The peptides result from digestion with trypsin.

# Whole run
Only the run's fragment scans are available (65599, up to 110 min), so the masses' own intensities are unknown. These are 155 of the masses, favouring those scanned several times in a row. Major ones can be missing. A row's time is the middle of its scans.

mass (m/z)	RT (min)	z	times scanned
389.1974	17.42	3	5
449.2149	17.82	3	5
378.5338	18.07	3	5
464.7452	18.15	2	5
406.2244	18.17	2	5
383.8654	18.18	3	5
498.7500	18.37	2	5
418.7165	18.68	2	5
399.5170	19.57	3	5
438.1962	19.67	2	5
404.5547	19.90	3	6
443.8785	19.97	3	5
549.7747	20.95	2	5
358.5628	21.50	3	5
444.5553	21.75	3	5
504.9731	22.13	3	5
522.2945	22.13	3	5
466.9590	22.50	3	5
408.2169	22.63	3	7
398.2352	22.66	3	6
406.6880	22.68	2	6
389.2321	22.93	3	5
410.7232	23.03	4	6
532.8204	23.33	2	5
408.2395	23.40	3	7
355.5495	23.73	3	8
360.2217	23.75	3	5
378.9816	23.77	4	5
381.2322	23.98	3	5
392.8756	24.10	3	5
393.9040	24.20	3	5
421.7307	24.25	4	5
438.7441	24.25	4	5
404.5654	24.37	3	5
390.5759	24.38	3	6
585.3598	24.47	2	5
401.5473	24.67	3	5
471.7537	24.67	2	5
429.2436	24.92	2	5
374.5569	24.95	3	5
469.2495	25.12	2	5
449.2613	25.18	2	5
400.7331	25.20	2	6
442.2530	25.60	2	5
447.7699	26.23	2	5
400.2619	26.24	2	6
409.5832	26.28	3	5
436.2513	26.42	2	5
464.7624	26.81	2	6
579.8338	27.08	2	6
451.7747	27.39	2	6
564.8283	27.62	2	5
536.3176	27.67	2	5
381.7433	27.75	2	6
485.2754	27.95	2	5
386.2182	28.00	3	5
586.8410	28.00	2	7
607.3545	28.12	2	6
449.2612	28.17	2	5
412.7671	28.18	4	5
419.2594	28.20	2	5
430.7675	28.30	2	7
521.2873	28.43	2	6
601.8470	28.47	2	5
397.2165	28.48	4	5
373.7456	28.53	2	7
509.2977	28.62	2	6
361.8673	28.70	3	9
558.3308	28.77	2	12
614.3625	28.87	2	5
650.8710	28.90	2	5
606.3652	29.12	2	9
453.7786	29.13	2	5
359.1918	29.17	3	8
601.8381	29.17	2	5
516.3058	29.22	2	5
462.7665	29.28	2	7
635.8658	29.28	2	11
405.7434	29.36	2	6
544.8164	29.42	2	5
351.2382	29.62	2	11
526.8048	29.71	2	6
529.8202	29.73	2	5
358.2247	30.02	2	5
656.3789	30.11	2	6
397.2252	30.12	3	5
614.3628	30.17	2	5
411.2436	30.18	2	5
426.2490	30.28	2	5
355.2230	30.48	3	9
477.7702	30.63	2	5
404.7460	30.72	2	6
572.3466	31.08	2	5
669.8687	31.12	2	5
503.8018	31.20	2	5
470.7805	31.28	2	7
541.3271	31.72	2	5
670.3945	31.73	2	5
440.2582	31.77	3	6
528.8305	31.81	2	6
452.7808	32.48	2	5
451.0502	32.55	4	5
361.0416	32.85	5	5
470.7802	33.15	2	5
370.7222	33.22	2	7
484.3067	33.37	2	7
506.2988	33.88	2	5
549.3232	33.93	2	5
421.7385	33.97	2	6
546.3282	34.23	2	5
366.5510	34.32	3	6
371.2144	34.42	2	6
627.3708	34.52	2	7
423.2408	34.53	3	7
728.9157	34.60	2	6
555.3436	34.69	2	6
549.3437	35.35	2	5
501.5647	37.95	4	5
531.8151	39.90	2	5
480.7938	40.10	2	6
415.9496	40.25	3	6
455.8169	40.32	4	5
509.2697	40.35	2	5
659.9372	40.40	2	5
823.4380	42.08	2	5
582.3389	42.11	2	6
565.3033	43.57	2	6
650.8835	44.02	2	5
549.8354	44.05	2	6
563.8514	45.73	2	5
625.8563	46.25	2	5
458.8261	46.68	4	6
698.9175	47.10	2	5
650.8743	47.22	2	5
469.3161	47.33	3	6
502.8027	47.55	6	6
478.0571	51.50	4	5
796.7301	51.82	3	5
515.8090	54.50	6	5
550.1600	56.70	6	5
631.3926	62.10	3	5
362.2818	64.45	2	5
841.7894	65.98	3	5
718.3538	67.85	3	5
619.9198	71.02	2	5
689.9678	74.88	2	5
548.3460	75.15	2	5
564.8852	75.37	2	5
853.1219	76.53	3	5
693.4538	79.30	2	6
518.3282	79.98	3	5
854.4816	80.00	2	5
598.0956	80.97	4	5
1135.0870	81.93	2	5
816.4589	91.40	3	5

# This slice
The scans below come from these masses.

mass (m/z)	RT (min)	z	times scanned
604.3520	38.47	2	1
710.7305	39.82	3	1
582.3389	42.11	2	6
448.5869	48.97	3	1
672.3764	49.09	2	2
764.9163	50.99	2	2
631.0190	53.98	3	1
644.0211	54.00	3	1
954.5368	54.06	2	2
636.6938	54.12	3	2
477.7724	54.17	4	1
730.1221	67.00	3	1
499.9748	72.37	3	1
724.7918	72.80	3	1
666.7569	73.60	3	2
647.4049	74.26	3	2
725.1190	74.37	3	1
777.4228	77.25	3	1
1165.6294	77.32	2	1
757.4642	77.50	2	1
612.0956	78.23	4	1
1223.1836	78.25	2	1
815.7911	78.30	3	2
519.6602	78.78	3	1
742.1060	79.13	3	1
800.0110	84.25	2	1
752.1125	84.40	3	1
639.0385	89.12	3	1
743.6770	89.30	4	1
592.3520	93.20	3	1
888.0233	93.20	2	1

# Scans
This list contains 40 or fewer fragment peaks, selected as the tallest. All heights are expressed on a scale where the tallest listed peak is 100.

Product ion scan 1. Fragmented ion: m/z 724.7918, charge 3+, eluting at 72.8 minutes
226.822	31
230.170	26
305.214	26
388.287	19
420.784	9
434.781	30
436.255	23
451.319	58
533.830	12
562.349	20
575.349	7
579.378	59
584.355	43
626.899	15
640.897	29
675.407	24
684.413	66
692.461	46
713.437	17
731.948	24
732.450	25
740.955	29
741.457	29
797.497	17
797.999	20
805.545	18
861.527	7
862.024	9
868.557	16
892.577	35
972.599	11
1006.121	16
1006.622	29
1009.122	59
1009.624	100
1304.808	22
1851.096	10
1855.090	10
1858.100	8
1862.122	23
Likeliest peptide: [+304.2071]-MK[+304.2071]PTTISLLQK[+304.2071], confident
Peak labels: 451.319 -> y1, 579.378 -> y2, 692.461 -> y3, 805.545 -> y4, 892.577 -> y5, 1304.808 -> y9, 436.255 -> b1, 868.557 -> b2, 434.781 -> b2++, 533.830 -> b4++, 584.355 -> b5++, 640.897 -> b6++, 684.413 -> b7++, 740.955 -> b8++, 797.497 -> b9++, 861.527 -> b10++, 562.349 -> y2-NH3, 575.349 -> b5-H2O++, 675.407 -> b7-H2O++, 731.948 -> b8-H2O++, 305.214 -> whole tag, 732.450 -> b8-H2O++ isotope, 741.457 -> b8++ isotope, 797.999 -> b9++ isotope, 862.024 -> b10++ isotope

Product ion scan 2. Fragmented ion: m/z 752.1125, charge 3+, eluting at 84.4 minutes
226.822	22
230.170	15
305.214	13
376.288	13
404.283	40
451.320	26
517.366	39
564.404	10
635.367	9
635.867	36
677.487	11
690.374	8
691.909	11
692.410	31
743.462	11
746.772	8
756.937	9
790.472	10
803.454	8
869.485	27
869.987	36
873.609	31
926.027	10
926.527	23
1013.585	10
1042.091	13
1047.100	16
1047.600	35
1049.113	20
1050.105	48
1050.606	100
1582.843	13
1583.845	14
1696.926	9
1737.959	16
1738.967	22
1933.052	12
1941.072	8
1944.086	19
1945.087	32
Likeliest peptide: [+304.2071]-VLPELNGK[+304.2071]LTGMAFR, possible
Peak labels: 1737.959 -> y13, 869.485 -> y13++, 926.027 -> y14++, 404.283 -> b1, 517.366 -> b2, 743.462 -> b4, 376.288 -> a1, 305.214 -> whole tag, 869.987 -> y13++ isotope, 1738.967 -> y13 isotope

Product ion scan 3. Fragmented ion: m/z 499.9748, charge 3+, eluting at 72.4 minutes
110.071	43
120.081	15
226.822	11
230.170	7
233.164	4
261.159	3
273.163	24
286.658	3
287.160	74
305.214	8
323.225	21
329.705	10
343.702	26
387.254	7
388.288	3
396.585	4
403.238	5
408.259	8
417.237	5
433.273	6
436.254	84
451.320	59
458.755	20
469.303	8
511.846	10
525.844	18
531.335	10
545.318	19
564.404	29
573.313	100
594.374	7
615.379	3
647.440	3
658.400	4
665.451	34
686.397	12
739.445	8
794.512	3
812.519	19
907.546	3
Likeliest peptide: [+304.2071]-MHLFTIK[+304.2071], confident
Peak labels: 451.320 -> y1, 564.404 -> y2, 665.451 -> y3, 812.519 -> y4, 436.254 -> b1, 573.313 -> b2, 287.160 -> b2++, 686.397 -> b3, 343.702 -> b3++, 417.237 -> b4++, 647.440 -> y3-H2O, 794.512 -> y4-H2O, 458.755 -> b5-H2O++, 408.259 -> a1, 545.318 -> a2, 658.400 -> a3, 233.164 -> LF-CO internal, 261.159 -> LF internal, 110.071 -> imm. H, 120.081 -> imm. F, 305.214 -> whole tag

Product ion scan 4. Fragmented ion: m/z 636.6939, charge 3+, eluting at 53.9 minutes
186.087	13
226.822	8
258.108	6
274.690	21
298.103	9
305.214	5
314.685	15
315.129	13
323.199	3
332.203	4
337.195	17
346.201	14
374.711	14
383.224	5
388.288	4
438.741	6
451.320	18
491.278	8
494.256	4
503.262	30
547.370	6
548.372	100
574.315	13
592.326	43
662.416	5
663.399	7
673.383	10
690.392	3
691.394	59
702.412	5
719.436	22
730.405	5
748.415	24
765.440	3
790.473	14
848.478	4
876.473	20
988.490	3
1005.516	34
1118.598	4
Likeliest peptide: [+304.2071]-GETVGQELAGNPK[+304.2071], confident
Peak labels: 451.320 -> y1, 548.372 -> y2, 274.690 -> y2++, 662.416 -> y3, 719.436 -> y4, 790.473 -> y5, 491.278 -> b2, 592.326 -> b3, 691.394 -> b4, 748.415 -> b5, 876.473 -> b6, 1005.516 -> b7, 1118.598 -> b8, 323.199 -> y3-NH3++, 702.412 -> y4-NH3, 574.315 -> b3-H2O, 673.383 -> b4-H2O, 730.405 -> b5-H2O, 988.490 -> b7-NH3, 663.399 -> a4, 848.478 -> a6, 186.087 -> GQ internal, 258.108 -> QE internal, 315.129 -> GQE internal, 305.214 -> whole tag

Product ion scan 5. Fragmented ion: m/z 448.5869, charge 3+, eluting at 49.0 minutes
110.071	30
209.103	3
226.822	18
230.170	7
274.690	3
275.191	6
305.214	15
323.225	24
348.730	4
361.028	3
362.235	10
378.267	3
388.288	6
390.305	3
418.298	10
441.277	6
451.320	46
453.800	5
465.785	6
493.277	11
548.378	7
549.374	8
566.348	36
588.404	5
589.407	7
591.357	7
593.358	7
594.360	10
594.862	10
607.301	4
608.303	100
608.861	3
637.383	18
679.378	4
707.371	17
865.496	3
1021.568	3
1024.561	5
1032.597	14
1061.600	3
Likeliest peptide: [+304.2071]-GMDVADK[+304.2071], confident
Peak labels: 451.320 -> y1, 566.348 -> y2, 637.383 -> y3, 362.235 -> b1, 493.277 -> b2, 608.303 -> b3, 707.371 -> b4, 679.378 -> a4, 305.214 -> whole tag

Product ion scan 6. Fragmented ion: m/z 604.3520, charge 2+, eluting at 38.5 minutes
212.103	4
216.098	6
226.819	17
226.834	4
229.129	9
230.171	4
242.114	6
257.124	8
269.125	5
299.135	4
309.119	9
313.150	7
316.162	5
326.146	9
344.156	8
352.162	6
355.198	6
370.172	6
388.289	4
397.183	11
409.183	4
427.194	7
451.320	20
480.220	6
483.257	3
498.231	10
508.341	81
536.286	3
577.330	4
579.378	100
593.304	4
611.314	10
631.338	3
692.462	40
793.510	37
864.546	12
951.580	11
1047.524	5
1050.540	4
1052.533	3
Likeliest peptide: GAGASATLAGK[+304.2071], confident
Peak labels: 451.320 -> y1, 508.341 -> y2, 579.378 -> y3, 692.462 -> y4, 793.510 -> y5, 864.546 -> y6, 951.580 -> y7, 257.124 -> b4, 344.156 -> b5, 326.146 -> b5-H2O, 397.183 -> b6-H2O, 498.231 -> b7-H2O, 611.314 -> b8-H2O, 229.129 -> a4, 316.162 -> a5, 216.098 -> GAS internal

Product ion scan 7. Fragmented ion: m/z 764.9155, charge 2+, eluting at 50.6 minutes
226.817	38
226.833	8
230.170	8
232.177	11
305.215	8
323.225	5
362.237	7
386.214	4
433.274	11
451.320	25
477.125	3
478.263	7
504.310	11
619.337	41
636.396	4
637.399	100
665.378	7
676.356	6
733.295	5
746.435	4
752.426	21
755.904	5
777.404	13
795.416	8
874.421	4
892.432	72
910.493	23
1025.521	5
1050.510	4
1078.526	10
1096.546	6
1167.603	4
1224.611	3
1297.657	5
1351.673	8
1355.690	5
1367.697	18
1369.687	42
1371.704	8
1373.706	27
Likeliest peptide: [+304.2071]-GAADGTDWK[+304.2071], confident
Peak labels: 451.320 -> y1, 637.399 -> y2, 752.426 -> y3, 910.493 -> y5, 1025.521 -> y6, 1167.603 -> y8, 362.237 -> b1, 433.274 -> b2, 504.310 -> b3, 619.337 -> b4, 676.356 -> b5, 777.404 -> b6, 892.432 -> b7, 874.421 -> b7-H2O, 755.904 -> precursor-H2O++, 305.215 -> whole tag

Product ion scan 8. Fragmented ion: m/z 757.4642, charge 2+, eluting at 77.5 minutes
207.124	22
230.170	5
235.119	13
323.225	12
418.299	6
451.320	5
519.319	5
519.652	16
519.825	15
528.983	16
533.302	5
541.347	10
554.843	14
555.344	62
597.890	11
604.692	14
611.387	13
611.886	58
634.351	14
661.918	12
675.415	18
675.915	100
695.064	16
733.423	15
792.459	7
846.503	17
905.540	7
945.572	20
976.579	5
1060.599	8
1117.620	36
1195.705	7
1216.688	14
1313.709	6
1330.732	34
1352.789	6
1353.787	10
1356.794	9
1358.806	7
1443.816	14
Likeliest peptide: [+304.2071]-SLTWLASK[+304.2071], probable
Peak labels: 451.320 -> y1, 792.459 -> b4, 905.540 -> b5, 976.579 -> b6

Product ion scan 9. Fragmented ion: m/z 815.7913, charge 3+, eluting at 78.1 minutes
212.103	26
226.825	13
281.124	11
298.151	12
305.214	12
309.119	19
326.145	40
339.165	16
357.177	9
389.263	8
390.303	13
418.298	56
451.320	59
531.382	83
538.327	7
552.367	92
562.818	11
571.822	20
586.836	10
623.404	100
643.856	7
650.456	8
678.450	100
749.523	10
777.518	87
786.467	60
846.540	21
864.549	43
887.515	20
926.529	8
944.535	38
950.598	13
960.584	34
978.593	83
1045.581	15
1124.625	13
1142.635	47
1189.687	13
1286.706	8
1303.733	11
Likeliest peptide: [+304.2071]-LIFVSNPNNPTGTYATK[+304.2071], confident
Peak labels: 451.320 -> y1, 552.367 -> y2, 623.404 -> y3, 786.467 -> y4, 887.515 -> y5, 944.535 -> y6, 1045.581 -> y7, 1142.635 -> y8, 571.822 -> y8++, 418.298 -> b1, 531.382 -> b2, 678.450 -> b3, 777.518 -> b4, 864.549 -> b5, 978.593 -> b6, 1189.687 -> b8, 1303.733 -> b9, 926.529 -> y6-H2O, 1124.625 -> y8-H2O, 562.818 -> y8-H2O++, 846.540 -> b5-H2O, 960.584 -> b6-H2O, 1286.706 -> b9-NH3, 390.303 -> a1, 650.456 -> a3, 749.523 -> a4, 950.598 -> a6, 212.103 -> NP internal, 326.145 -> NPN internal, 357.177 -> PTGT internal, 305.214 -> whole tag

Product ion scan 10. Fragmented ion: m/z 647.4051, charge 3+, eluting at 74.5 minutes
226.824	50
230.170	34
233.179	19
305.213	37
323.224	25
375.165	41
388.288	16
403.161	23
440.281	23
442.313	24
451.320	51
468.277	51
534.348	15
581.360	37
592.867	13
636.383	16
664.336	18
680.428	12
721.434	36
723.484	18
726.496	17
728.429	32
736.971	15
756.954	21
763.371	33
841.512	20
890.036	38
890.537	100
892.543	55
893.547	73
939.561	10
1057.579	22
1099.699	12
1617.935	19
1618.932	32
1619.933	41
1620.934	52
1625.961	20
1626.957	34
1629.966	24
Likeliest peptide: [+304.2071]-YLFLTDK[+304.2071]K[+304.2071], confident
Peak labels: 451.320 -> y1, 442.313 -> y2++, 1099.699 -> y4, 680.428 -> y6++, 736.971 -> y7++, 468.277 -> b1, 581.360 -> b2, 728.429 -> b3, 841.512 -> b4, 1057.579 -> b6, 440.281 -> a1, 305.213 -> whole tag

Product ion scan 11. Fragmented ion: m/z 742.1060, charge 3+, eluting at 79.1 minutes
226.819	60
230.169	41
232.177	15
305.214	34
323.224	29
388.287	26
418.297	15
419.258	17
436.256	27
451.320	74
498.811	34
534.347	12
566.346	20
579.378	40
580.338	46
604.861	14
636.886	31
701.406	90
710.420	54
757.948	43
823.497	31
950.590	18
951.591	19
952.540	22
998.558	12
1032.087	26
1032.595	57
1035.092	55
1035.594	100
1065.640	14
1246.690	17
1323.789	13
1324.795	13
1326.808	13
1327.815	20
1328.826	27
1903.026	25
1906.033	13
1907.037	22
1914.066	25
Likeliest peptide: [+304.2071]-MK[+304.2071]QYLELMQK[+304.2071], confident
Peak labels: 451.320 -> y1, 579.378 -> y2, 710.420 -> y3, 823.497 -> y4, 952.540 -> y5, 1065.640 -> y6, 436.256 -> b1, 498.811 -> b3++, 580.338 -> b4++, 636.886 -> b5++, 701.406 -> b6++, 757.948 -> b7++, 305.214 -> whole tag

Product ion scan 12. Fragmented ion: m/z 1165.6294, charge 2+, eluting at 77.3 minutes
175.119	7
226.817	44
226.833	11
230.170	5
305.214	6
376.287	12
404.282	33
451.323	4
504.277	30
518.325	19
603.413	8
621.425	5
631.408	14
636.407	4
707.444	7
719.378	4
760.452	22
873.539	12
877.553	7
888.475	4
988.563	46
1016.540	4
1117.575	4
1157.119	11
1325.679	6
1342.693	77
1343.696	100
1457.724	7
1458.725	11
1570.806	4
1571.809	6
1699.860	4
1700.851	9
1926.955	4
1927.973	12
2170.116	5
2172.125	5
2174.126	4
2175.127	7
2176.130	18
Likeliest peptide: [+304.2071]-VNIEIDPQTQAVVDTVER, confident
Peak labels: 175.119 -> y1, 504.277 -> y4, 888.475 -> y8, 1016.540 -> y9, 1117.575 -> y10, 1342.693 -> y12, 1457.724 -> y13, 1570.806 -> y14, 1699.860 -> y15, 404.282 -> b1, 518.325 -> b2, 631.408 -> b3, 760.452 -> b4, 873.539 -> b5, 988.563 -> b6, 1325.679 -> y12-NH3, 376.287 -> a1, 603.413 -> a3, 1157.119 -> precursor-NH3++, 305.214 -> whole tag, 1343.696 -> y12 isotope, 1458.725 -> y13 isotope, 1571.809 -> y14 isotope

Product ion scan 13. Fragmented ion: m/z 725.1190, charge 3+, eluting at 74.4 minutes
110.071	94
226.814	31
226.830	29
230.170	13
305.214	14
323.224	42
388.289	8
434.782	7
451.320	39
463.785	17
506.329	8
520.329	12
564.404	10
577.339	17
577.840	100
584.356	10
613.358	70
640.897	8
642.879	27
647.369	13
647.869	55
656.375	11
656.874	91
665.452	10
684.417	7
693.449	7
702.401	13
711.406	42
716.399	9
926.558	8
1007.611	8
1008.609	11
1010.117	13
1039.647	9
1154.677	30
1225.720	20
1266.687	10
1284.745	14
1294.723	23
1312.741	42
Against scan 1, the neutral mass is about 0.98 Da heavier. The peaks in common include scan 1's b2++, b5++, b6++, b7++ and y1. Shifted by that mass: scan 1's y3 to 693.449.
Likeliest peptide: [+304.2071]-MK[+304.2071]PTTISLLQ[+0.9840]K[+304.2071], likely
Peak labels: 451.320 -> y1, 693.449 -> y3, 434.782 -> b2++, 584.356 -> b5++, 640.897 -> b6++, 684.417 -> b7++, 305.214 -> whole tag

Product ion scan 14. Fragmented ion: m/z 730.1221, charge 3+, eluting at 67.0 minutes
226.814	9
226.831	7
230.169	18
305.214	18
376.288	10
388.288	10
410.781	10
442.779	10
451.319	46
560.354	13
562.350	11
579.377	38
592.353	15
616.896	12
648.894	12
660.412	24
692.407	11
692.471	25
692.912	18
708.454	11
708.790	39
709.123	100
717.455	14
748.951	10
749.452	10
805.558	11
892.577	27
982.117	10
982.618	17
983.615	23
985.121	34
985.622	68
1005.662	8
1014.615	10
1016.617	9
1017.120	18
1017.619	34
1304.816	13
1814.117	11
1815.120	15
Compared with scan 1, this peptide measures about 15.99 Da heavier. Shared peaks include scan 1's y1, y2, y5 and y9. Shifted by that mass, divided by the ion's charge: that scan's b2++ to 442.779, b5++ to 592.353, b6++ to 648.894, b7++ to 692.407, b8++ to 748.951.
Likeliest peptide: [+304.2071]-M[+15.9949]K[+304.2071]PTTISLLQK[+304.2071], confident
Peak labels: 451.319 -> y1, 579.377 -> y2, 892.577 -> y5, 1005.662 -> y6, 1304.816 -> y9, 442.779 -> b2++, 592.353 -> b5++, 648.894 -> b6++, 692.407 -> b7++, 748.951 -> b8++, 562.350 -> y2-NH3, 708.790 -> precursor-CH4SO+++, 305.214 -> whole tag, 692.912 -> b7++ isotope, 749.452 -> b8++ isotope

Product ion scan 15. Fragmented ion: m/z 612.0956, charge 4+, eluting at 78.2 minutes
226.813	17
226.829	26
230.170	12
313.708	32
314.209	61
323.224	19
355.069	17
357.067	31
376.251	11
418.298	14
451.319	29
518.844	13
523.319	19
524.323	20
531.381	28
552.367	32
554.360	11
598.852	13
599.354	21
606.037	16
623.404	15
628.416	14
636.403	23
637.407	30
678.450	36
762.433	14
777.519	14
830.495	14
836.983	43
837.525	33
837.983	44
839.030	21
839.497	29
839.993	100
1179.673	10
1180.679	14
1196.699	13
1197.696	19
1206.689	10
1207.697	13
Same neutral mass as scan 9, at another charge and at about the same time. Recurring here: that scan's b1, b2, b3, b4, y1, y2 and y3.
Likeliest peptide: [+304.2071]-LIFVSNPNNPTGTYATK[+304.2071], probable
Peak labels: 451.319 -> y1, 552.367 -> y2, 623.404 -> y3, 418.298 -> b1, 531.381 -> b2, 678.450 -> b3, 777.519 -> b4

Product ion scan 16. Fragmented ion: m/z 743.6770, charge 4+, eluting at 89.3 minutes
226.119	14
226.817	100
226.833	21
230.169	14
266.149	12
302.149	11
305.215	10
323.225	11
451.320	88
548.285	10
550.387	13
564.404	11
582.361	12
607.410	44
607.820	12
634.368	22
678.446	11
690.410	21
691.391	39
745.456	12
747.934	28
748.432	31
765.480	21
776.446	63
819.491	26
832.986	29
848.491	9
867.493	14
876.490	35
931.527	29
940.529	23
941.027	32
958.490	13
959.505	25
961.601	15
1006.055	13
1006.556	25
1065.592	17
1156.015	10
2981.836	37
Likeliest peptide: [+304.2071]-ESAAIAGLLHNIGLSQMPVSAGVK[+304.2071], confident
Peak labels: 451.320 -> y1, 550.387 -> y2, 607.410 -> y3, 678.446 -> y4, 765.480 -> y5, 961.601 -> y7, 776.446 -> b5, 634.368 -> b10++, 691.391 -> b11++, 747.934 -> b12++, 832.986 -> b14++, 940.529 -> b16++, 1006.055 -> b17++, 867.493 -> b15-H2O++, 931.527 -> b16-H2O++, 305.215 -> whole tag, 748.432 -> b12++ isotope, 941.027 -> b16++ isotope, 1006.556 -> b17++ isotope

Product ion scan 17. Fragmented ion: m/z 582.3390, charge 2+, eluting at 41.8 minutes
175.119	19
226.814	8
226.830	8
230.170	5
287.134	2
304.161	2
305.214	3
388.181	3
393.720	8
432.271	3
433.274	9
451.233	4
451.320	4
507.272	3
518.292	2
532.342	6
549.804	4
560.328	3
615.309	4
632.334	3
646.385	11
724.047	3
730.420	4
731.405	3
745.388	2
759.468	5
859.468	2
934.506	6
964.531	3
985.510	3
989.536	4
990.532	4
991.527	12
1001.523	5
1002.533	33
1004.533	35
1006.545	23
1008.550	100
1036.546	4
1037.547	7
Likeliest peptide: [+304.2071]-QVNLTER, confident
Peak labels: 175.119 -> y1, 304.161 -> y2, 518.292 -> y4, 632.334 -> y5, 731.405 -> y6, 433.274 -> b1, 532.342 -> b2, 646.385 -> b3, 759.468 -> b4, 287.134 -> y2-NH3, 388.181 -> y3-NH3, 615.309 -> y5-NH3, 305.214 -> whole tag

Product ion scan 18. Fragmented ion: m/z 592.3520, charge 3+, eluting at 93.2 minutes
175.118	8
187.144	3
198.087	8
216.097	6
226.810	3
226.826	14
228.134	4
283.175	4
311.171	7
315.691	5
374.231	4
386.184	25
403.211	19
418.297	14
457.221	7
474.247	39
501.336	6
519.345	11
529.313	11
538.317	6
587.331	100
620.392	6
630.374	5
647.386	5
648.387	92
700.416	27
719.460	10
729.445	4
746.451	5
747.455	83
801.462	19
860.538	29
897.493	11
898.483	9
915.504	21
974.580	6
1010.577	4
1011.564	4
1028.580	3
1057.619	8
Likeliest peptide: [+304.2071]-LTEVLNTIIAPMR, confident
Peak labels: 175.118 -> y1, 403.211 -> y3, 474.247 -> y4, 587.331 -> y5, 700.416 -> y6, 801.462 -> y7, 915.504 -> y8, 1028.580 -> y9, 418.297 -> b1, 519.345 -> b2, 648.387 -> b3, 747.455 -> b4, 860.538 -> b5, 974.580 -> b6, 386.184 -> y3-NH3, 457.221 -> y4-NH3, 897.493 -> y8-H2O, 898.483 -> y8-NH3, 1010.577 -> y9-H2O, 1011.564 -> y9-NH3, 501.336 -> b2-H2O, 630.374 -> b3-H2O, 729.445 -> b4-H2O, 1057.619 -> b7-H2O, 620.392 -> a3, 719.460 -> a4, 198.087 -> NT-H2O internal, 216.097 -> NT internal, 228.134 -> LN internal

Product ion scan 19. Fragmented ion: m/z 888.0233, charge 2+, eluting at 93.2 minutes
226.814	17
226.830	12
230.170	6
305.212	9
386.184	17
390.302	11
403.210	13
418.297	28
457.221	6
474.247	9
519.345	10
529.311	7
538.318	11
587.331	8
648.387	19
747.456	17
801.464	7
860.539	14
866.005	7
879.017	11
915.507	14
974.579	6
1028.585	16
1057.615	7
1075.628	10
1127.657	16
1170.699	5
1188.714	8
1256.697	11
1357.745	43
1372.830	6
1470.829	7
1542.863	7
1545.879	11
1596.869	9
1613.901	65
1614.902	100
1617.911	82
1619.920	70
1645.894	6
Same neutral mass as scan 18, at another charge and at about the same time. The peaks in common include scan 18's b5, b6, y3, y4, y5, y7, y8 and y9.
Likeliest peptide: [+304.2071]-LTEVLNTIIAPMR, confident
Peak labels: 403.210 -> y3, 474.247 -> y4, 587.331 -> y5, 801.464 -> y7, 915.507 -> y8, 1028.585 -> y9, 1127.657 -> y10, 1256.697 -> y11, 1357.745 -> y12, 418.297 -> b1, 519.345 -> b2, 648.387 -> b3, 747.456 -> b4, 860.539 -> b5, 974.579 -> b6, 1075.628 -> b7, 1188.714 -> b8, 1372.830 -> b10, 386.184 -> y3-NH3, 457.221 -> y4-NH3, 1057.615 -> b7-H2O, 1170.699 -> b8-H2O, 390.302 -> a1, 879.017 -> precursor-H2O++, 305.212 -> whole tag

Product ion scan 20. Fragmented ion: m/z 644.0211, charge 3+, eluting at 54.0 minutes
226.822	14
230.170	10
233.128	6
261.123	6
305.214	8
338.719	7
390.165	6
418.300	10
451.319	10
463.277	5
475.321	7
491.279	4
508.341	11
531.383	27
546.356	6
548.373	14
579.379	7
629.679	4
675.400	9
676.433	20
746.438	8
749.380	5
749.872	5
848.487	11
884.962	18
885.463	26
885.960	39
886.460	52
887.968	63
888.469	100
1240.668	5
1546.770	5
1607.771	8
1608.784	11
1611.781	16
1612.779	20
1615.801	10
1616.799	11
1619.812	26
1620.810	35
Likeliest peptide: no reliable match

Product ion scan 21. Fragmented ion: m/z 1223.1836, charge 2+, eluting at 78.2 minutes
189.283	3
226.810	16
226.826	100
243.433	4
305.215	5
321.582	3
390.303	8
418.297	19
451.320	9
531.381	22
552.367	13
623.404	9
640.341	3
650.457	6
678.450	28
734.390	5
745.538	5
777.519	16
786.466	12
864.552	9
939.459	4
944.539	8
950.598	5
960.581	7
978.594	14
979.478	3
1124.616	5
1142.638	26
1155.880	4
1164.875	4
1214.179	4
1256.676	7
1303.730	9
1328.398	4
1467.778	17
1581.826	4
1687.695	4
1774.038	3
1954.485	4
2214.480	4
Same neutral mass as scan 9, in a different charge state and at about the same time. Shared peaks include that scan's b6, b9, y1, y2, y3, y4, y6 and y8.
Likeliest peptide: [+304.2071]-LIFVSNPNNPTGTYATK[+304.2071], confident
Peak labels: 451.320 -> y1, 552.367 -> y2, 623.404 -> y3, 786.466 -> y4, 944.539 -> y6, 1142.638 -> y8, 1256.676 -> y9, 1467.778 -> y11, 734.390 -> y11++, 1581.826 -> y12, 418.297 -> b1, 531.381 -> b2, 678.450 -> b3, 777.519 -> b4, 864.552 -> b5, 978.594 -> b6, 1303.730 -> b9, 1124.616 -> y8-H2O, 960.581 -> b6-H2O, 390.303 -> a1, 650.457 -> a3, 950.598 -> a6, 1214.179 -> precursor-H2O++, 305.215 -> whole tag

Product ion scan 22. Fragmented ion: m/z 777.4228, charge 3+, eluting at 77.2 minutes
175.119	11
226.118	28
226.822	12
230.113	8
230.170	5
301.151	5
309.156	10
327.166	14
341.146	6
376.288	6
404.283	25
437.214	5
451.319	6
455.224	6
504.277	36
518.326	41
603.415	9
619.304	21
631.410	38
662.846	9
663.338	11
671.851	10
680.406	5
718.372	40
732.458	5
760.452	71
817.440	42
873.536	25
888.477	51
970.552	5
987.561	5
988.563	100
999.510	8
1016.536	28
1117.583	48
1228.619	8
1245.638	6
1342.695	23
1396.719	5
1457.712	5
The same neutral mass as scan 12, at another charge and at about the same time. The peaks in common include scan 12's b6, y1, y4, y8, y9, y10, y12 and y13.
Likeliest peptide: [+304.2071]-VNIEIDPQTQAVVDTVER, confident
Peak labels: 175.119 -> y1, 504.277 -> y4, 619.304 -> y5, 718.372 -> y6, 817.440 -> y7, 888.477 -> y8, 1016.536 -> y9, 1117.583 -> y10, 1245.638 -> y11, 1342.695 -> y12, 671.851 -> y12++, 1457.712 -> y13, 404.283 -> b1, 518.326 -> b2, 631.410 -> b3, 760.452 -> b4, 873.536 -> b5, 988.563 -> b6, 301.151 -> y5-H2O++, 999.510 -> y9-NH3, 1228.619 -> y11-NH3, 662.846 -> y12-H2O++, 663.338 -> y12-NH3++, 970.552 -> b6-H2O, 376.288 -> a1, 603.415 -> a3, 732.458 -> a4, 226.118 -> PQ internal, 230.113 -> QT internal, 309.156 -> PQT-H2O internal, 327.166 -> PQT internal, 341.146 -> DPQ internal, 455.224 -> PQTQ internal

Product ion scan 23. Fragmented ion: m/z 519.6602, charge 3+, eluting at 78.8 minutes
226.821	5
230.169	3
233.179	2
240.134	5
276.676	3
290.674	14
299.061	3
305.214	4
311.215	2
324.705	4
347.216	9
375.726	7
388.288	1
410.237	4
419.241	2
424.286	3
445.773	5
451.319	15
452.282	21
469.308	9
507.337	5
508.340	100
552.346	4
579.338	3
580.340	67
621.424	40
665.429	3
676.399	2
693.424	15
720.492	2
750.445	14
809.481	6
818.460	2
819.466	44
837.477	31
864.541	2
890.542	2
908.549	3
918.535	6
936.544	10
Likeliest peptide: [+304.2071]-FQIGSVIGK[+304.2071], confident
Peak labels: 451.319 -> y1, 508.340 -> y2, 621.424 -> y3, 311.215 -> y3++, 720.492 -> y4, 864.541 -> y6, 452.282 -> b1, 580.340 -> b2, 693.424 -> b3, 750.445 -> b4, 837.477 -> b5, 936.544 -> b6, 676.399 -> b3-NH3, 819.466 -> b5-H2O, 918.535 -> b6-H2O, 424.286 -> a1, 552.346 -> a2, 665.429 -> a3, 809.481 -> a5, 908.549 -> a6, 305.214 -> whole tag

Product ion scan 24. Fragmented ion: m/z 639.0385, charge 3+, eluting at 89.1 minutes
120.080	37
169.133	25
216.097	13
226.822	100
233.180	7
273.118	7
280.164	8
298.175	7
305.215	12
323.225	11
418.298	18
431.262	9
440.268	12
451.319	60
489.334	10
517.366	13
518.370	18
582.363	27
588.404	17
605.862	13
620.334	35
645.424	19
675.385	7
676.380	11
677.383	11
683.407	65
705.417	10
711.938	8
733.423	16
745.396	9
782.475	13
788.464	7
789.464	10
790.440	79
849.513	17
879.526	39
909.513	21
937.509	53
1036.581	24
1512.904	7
Likeliest peptide: [+304.2071]-WEIGFVPVTMK[+304.2071], confident
Peak labels: 451.319 -> y1, 582.363 -> y2, 683.407 -> y3, 782.475 -> y4, 879.526 -> y5, 440.268 -> y5++, 620.334 -> b2, 733.423 -> b3, 790.440 -> b4, 937.509 -> b5, 1036.581 -> b6, 431.262 -> y5-H2O++, 909.513 -> a5, 280.164 -> PVT-H2O internal, 298.175 -> PVT internal, 120.080 -> imm. F, 305.215 -> whole tag

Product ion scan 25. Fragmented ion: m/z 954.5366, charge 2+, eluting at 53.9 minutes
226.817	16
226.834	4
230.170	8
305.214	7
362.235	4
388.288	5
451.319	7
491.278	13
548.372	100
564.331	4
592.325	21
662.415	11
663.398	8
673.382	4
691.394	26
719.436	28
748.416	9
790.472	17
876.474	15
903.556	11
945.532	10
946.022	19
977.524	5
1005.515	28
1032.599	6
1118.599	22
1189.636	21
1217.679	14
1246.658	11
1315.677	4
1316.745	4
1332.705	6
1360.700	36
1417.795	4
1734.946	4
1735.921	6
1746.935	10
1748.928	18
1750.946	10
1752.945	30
The same neutral mass as scan 4, in a different charge state and at about the same time. Shared peaks include that scan's b6, b7, b8, y1, y2, y3, y4 and y5.
Likeliest peptide: [+304.2071]-GETVGQELAGNPK[+304.2071], confident
Peak labels: 451.319 -> y1, 548.372 -> y2, 662.415 -> y3, 719.436 -> y4, 790.472 -> y5, 903.556 -> y6, 1032.599 -> y7, 1217.679 -> y9, 1316.745 -> y10, 1417.795 -> y11, 362.235 -> b1, 491.278 -> b2, 592.325 -> b3, 691.394 -> b4, 748.416 -> b5, 876.474 -> b6, 1005.515 -> b7, 1118.599 -> b8, 1189.636 -> b9, 1246.658 -> b10, 1360.700 -> b11, 673.382 -> b4-H2O, 564.331 -> a3, 663.398 -> a4, 977.524 -> a7, 1332.705 -> a11, 945.532 -> precursor-H2O++, 946.022 -> precursor-NH3++, 305.214 -> whole tag

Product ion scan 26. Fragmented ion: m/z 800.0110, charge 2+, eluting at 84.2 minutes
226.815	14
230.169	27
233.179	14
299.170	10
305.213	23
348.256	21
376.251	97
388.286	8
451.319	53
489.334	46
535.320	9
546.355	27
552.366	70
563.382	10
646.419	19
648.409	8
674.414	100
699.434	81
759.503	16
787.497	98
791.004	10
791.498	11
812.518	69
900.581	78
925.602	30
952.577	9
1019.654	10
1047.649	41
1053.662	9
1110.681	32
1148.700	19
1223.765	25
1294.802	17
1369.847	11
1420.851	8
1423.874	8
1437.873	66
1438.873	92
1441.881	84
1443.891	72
Likeliest peptide: [+304.2071]-ALGQILFTK[+304.2071], confident
Peak labels: 451.319 -> y1, 552.366 -> y2, 699.434 -> y3, 812.518 -> y4, 925.602 -> y5, 1053.662 -> y6, 1110.681 -> y7, 1223.765 -> y8, 376.251 -> b1, 489.334 -> b2, 546.355 -> b3, 674.414 -> b4, 787.497 -> b5, 900.581 -> b6, 1047.649 -> b7, 1148.700 -> b8, 348.256 -> a1, 646.419 -> a4, 759.503 -> a5, 1019.654 -> a7, 791.004 -> precursor-H2O++, 791.498 -> precursor-NH3++, 299.170 -> LGQ internal, 305.213 -> whole tag

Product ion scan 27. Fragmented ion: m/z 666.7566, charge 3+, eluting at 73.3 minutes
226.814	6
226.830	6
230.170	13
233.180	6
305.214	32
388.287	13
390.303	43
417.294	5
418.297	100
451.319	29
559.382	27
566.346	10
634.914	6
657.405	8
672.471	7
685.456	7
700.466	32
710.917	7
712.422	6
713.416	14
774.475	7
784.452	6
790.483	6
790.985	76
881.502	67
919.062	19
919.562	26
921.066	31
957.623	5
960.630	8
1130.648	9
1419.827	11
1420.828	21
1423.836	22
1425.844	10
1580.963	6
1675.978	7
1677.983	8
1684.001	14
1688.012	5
Likeliest peptide: [+304.2071]-IPGLK[+304.2071]PAFDK[+304.2071], confident
Peak labels: 451.319 -> y1, 566.346 -> y2, 713.416 -> y3, 784.452 -> y4, 881.502 -> y5, 657.405 -> y6++, 1580.963 -> y9, 790.985 -> y9++, 418.297 -> b1, 685.456 -> b4, 559.382 -> b5++, 774.475 -> b9++, 634.914 -> b7-NH3++, 390.303 -> a1, 700.466 -> PGLK[+304.2071] internal, 305.214 -> whole tag

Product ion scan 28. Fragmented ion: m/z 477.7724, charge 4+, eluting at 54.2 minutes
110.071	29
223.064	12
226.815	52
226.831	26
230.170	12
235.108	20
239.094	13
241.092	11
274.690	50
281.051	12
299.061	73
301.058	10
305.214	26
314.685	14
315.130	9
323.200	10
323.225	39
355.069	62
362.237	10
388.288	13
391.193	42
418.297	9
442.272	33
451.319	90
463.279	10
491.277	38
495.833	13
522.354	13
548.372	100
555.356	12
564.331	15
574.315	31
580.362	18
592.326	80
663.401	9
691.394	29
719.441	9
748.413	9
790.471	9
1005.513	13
Same neutral mass as scan 4, in a different charge state and at about the same time. Recurring here: that scan's b4, b5, b7, y1, y2, y2++, y4 and y5.
Likeliest peptide: [+304.2071]-GETVGQELAGNPK[+304.2071], confident
Peak labels: 451.319 -> y1, 548.372 -> y2, 274.690 -> y2++, 719.441 -> y4, 790.471 -> y5, 362.237 -> b1, 491.277 -> b2, 592.326 -> b3, 691.394 -> b4, 748.413 -> b5, 1005.513 -> b7, 323.200 -> y3-NH3++, 574.315 -> b3-H2O, 463.279 -> a2, 564.331 -> a3, 663.401 -> a4, 315.130 -> GQE internal, 305.214 -> whole tag

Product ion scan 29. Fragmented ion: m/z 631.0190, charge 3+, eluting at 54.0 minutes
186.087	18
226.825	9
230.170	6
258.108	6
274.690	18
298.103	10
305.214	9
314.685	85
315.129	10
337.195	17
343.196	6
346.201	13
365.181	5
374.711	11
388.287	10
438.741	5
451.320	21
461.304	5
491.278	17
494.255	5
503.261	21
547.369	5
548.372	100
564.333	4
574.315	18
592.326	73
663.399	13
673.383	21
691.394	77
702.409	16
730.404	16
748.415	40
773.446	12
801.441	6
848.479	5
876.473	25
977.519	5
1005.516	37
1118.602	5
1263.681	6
Relative to scan 25, this peptide measures about 17.02 Da lighter. The peaks in common include that scan's b3, b4, b5, b6, b7, b8, y1 and y2. Shifted by that mass: that scan's y4 to 702.409, y5 to 773.446.
Likeliest peptide: [+304.2071]-GETVGQELAGN[-17.0265]PK[+304.2071], likely
Peak labels: 451.320 -> y1, 548.372 -> y2, 274.690 -> y2++, 702.409 -> y4, 773.446 -> y5, 491.278 -> b2, 592.326 -> b3, 691.394 -> b4, 748.415 -> b5, 876.473 -> b6, 1005.516 -> b7, 1118.602 -> b8, 314.685 -> y3-NH3++, 343.196 -> y4-NH3++, 574.315 -> b3-H2O, 673.383 -> b4-H2O, 730.404 -> b5-H2O, 564.333 -> a3, 663.399 -> a4, 848.479 -> a6, 977.519 -> a7, 186.087 -> GQ internal, 258.108 -> QE internal, 315.129 -> GQE internal, 305.214 -> whole tag

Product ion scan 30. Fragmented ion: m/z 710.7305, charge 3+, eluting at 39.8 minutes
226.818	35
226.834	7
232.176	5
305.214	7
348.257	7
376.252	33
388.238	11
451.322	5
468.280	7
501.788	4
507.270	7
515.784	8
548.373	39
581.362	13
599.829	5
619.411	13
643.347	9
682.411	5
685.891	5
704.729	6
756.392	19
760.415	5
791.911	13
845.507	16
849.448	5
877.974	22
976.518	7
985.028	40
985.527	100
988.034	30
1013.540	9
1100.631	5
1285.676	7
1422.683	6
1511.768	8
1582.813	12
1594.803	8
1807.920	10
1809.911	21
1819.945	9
Likeliest peptide: [+304.2071]-APTGERNPASPEAPK[+304.2071], confident
Peak labels: 451.322 -> y1, 548.373 -> y2, 619.411 -> y3, 845.507 -> y5, 1100.631 -> y8, 685.891 -> y10++, 877.974 -> y14++, 376.252 -> b1, 760.415 -> b5, 515.784 -> b7++, 599.829 -> b9++, 1285.676 -> b10, 643.347 -> b10++, 1511.768 -> b12, 756.392 -> b12++, 1582.813 -> b13, 791.911 -> b13++, 1013.540 -> b7-NH3, 507.270 -> b7-NH3++, 348.257 -> a1, 704.729 -> precursor-H2O+++, 305.214 -> whole tag

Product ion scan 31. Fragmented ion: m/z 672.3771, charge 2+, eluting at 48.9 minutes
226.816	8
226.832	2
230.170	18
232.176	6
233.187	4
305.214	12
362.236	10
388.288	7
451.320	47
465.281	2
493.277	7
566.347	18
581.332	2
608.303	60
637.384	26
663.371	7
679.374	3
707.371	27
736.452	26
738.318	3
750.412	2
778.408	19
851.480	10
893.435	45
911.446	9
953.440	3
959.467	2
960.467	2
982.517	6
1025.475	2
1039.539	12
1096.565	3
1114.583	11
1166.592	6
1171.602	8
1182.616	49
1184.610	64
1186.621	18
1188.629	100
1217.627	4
Same neutral mass as scan 5, at another charge and at about the same time. Recurring here: scan 5's b1, b2, b3, b4, y1, y2 and y3.
Likeliest peptide: [+304.2071]-GMDVADK[+304.2071], confident
Peak labels: 451.320 -> y1, 566.347 -> y2, 637.384 -> y3, 736.452 -> y4, 851.480 -> y5, 982.517 -> y6, 362.236 -> b1, 493.277 -> b2, 608.303 -> b3, 707.371 -> b4, 778.408 -> b5, 893.435 -> b6, 465.281 -> a2, 679.374 -> a4, 750.412 -> a5, 663.371 -> precursor-H2O++, 305.214 -> whole tag

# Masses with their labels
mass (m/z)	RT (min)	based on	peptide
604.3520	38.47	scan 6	GAGASATLAGK[+304.2071]
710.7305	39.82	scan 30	[+304.2071]-APTGERNPASPEAPK[+304.2071]
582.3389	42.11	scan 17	[+304.2071]-QVNLTER
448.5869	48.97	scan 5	[+304.2071]-GMDVADK[+304.2071]
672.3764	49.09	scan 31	[+304.2071]-GMDVADK[+304.2071]
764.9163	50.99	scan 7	[+304.2071]-GAADGTDWK[+304.2071]
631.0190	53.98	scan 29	[+304.2071]-GETVGQELAGN[-17.0265]PK[+304.2071] (uncertain)
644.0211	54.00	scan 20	unknown
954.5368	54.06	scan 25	[+304.2071]-GETVGQELAGNPK[+304.2071]
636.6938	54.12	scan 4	[+304.2071]-GETVGQELAGNPK[+304.2071]
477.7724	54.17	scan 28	[+304.2071]-GETVGQELAGNPK[+304.2071]
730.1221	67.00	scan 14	[+304.2071]-M[+15.9949]K[+304.2071]PTTISLLQK[+304.2071]
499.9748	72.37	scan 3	[+304.2071]-MHLFTIK[+304.2071]
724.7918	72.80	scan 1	[+304.2071]-MK[+304.2071]PTTISLLQK[+304.2071]
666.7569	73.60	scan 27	[+304.2071]-IPGLK[+304.2071]PAFDK[+304.2071]
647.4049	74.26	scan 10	[+304.2071]-YLFLTDK[+304.2071]K[+304.2071]
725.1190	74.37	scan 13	[+304.2071]-MK[+304.2071]PTTISLLQ[+0.9840]K[+304.2071] (uncertain)
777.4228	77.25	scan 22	[+304.2071]-VNIEIDPQTQAVVDTVER
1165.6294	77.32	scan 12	[+304.2071]-VNIEIDPQTQAVVDTVER
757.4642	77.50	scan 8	[+304.2071]-SLTWLASK[+304.2071]
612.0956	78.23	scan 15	[+304.2071]-LIFVSNPNNPTGTYATK[+304.2071]
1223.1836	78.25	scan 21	[+304.2071]-LIFVSNPNNPTGTYATK[+304.2071]
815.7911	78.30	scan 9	[+304.2071]-LIFVSNPNNPTGTYATK[+304.2071]
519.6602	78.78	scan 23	[+304.2071]-FQIGSVIGK[+304.2071]
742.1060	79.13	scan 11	[+304.2071]-MK[+304.2071]QYLELMQK[+304.2071]
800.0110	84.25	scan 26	[+304.2071]-ALGQILFTK[+304.2071]
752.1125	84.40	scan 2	[+304.2071]-VLPELNGK[+304.2071]LTGMAFR (uncertain)
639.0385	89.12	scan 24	[+304.2071]-WEIGFVPVTMK[+304.2071]
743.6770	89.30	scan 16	[+304.2071]-ESAAIAGLLHNIGLSQMPVSAGVK[+304.2071]
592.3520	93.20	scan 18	[+304.2071]-LTEVLNTIIAPMR
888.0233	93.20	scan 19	[+304.2071]-LTEVLNTIIAPMR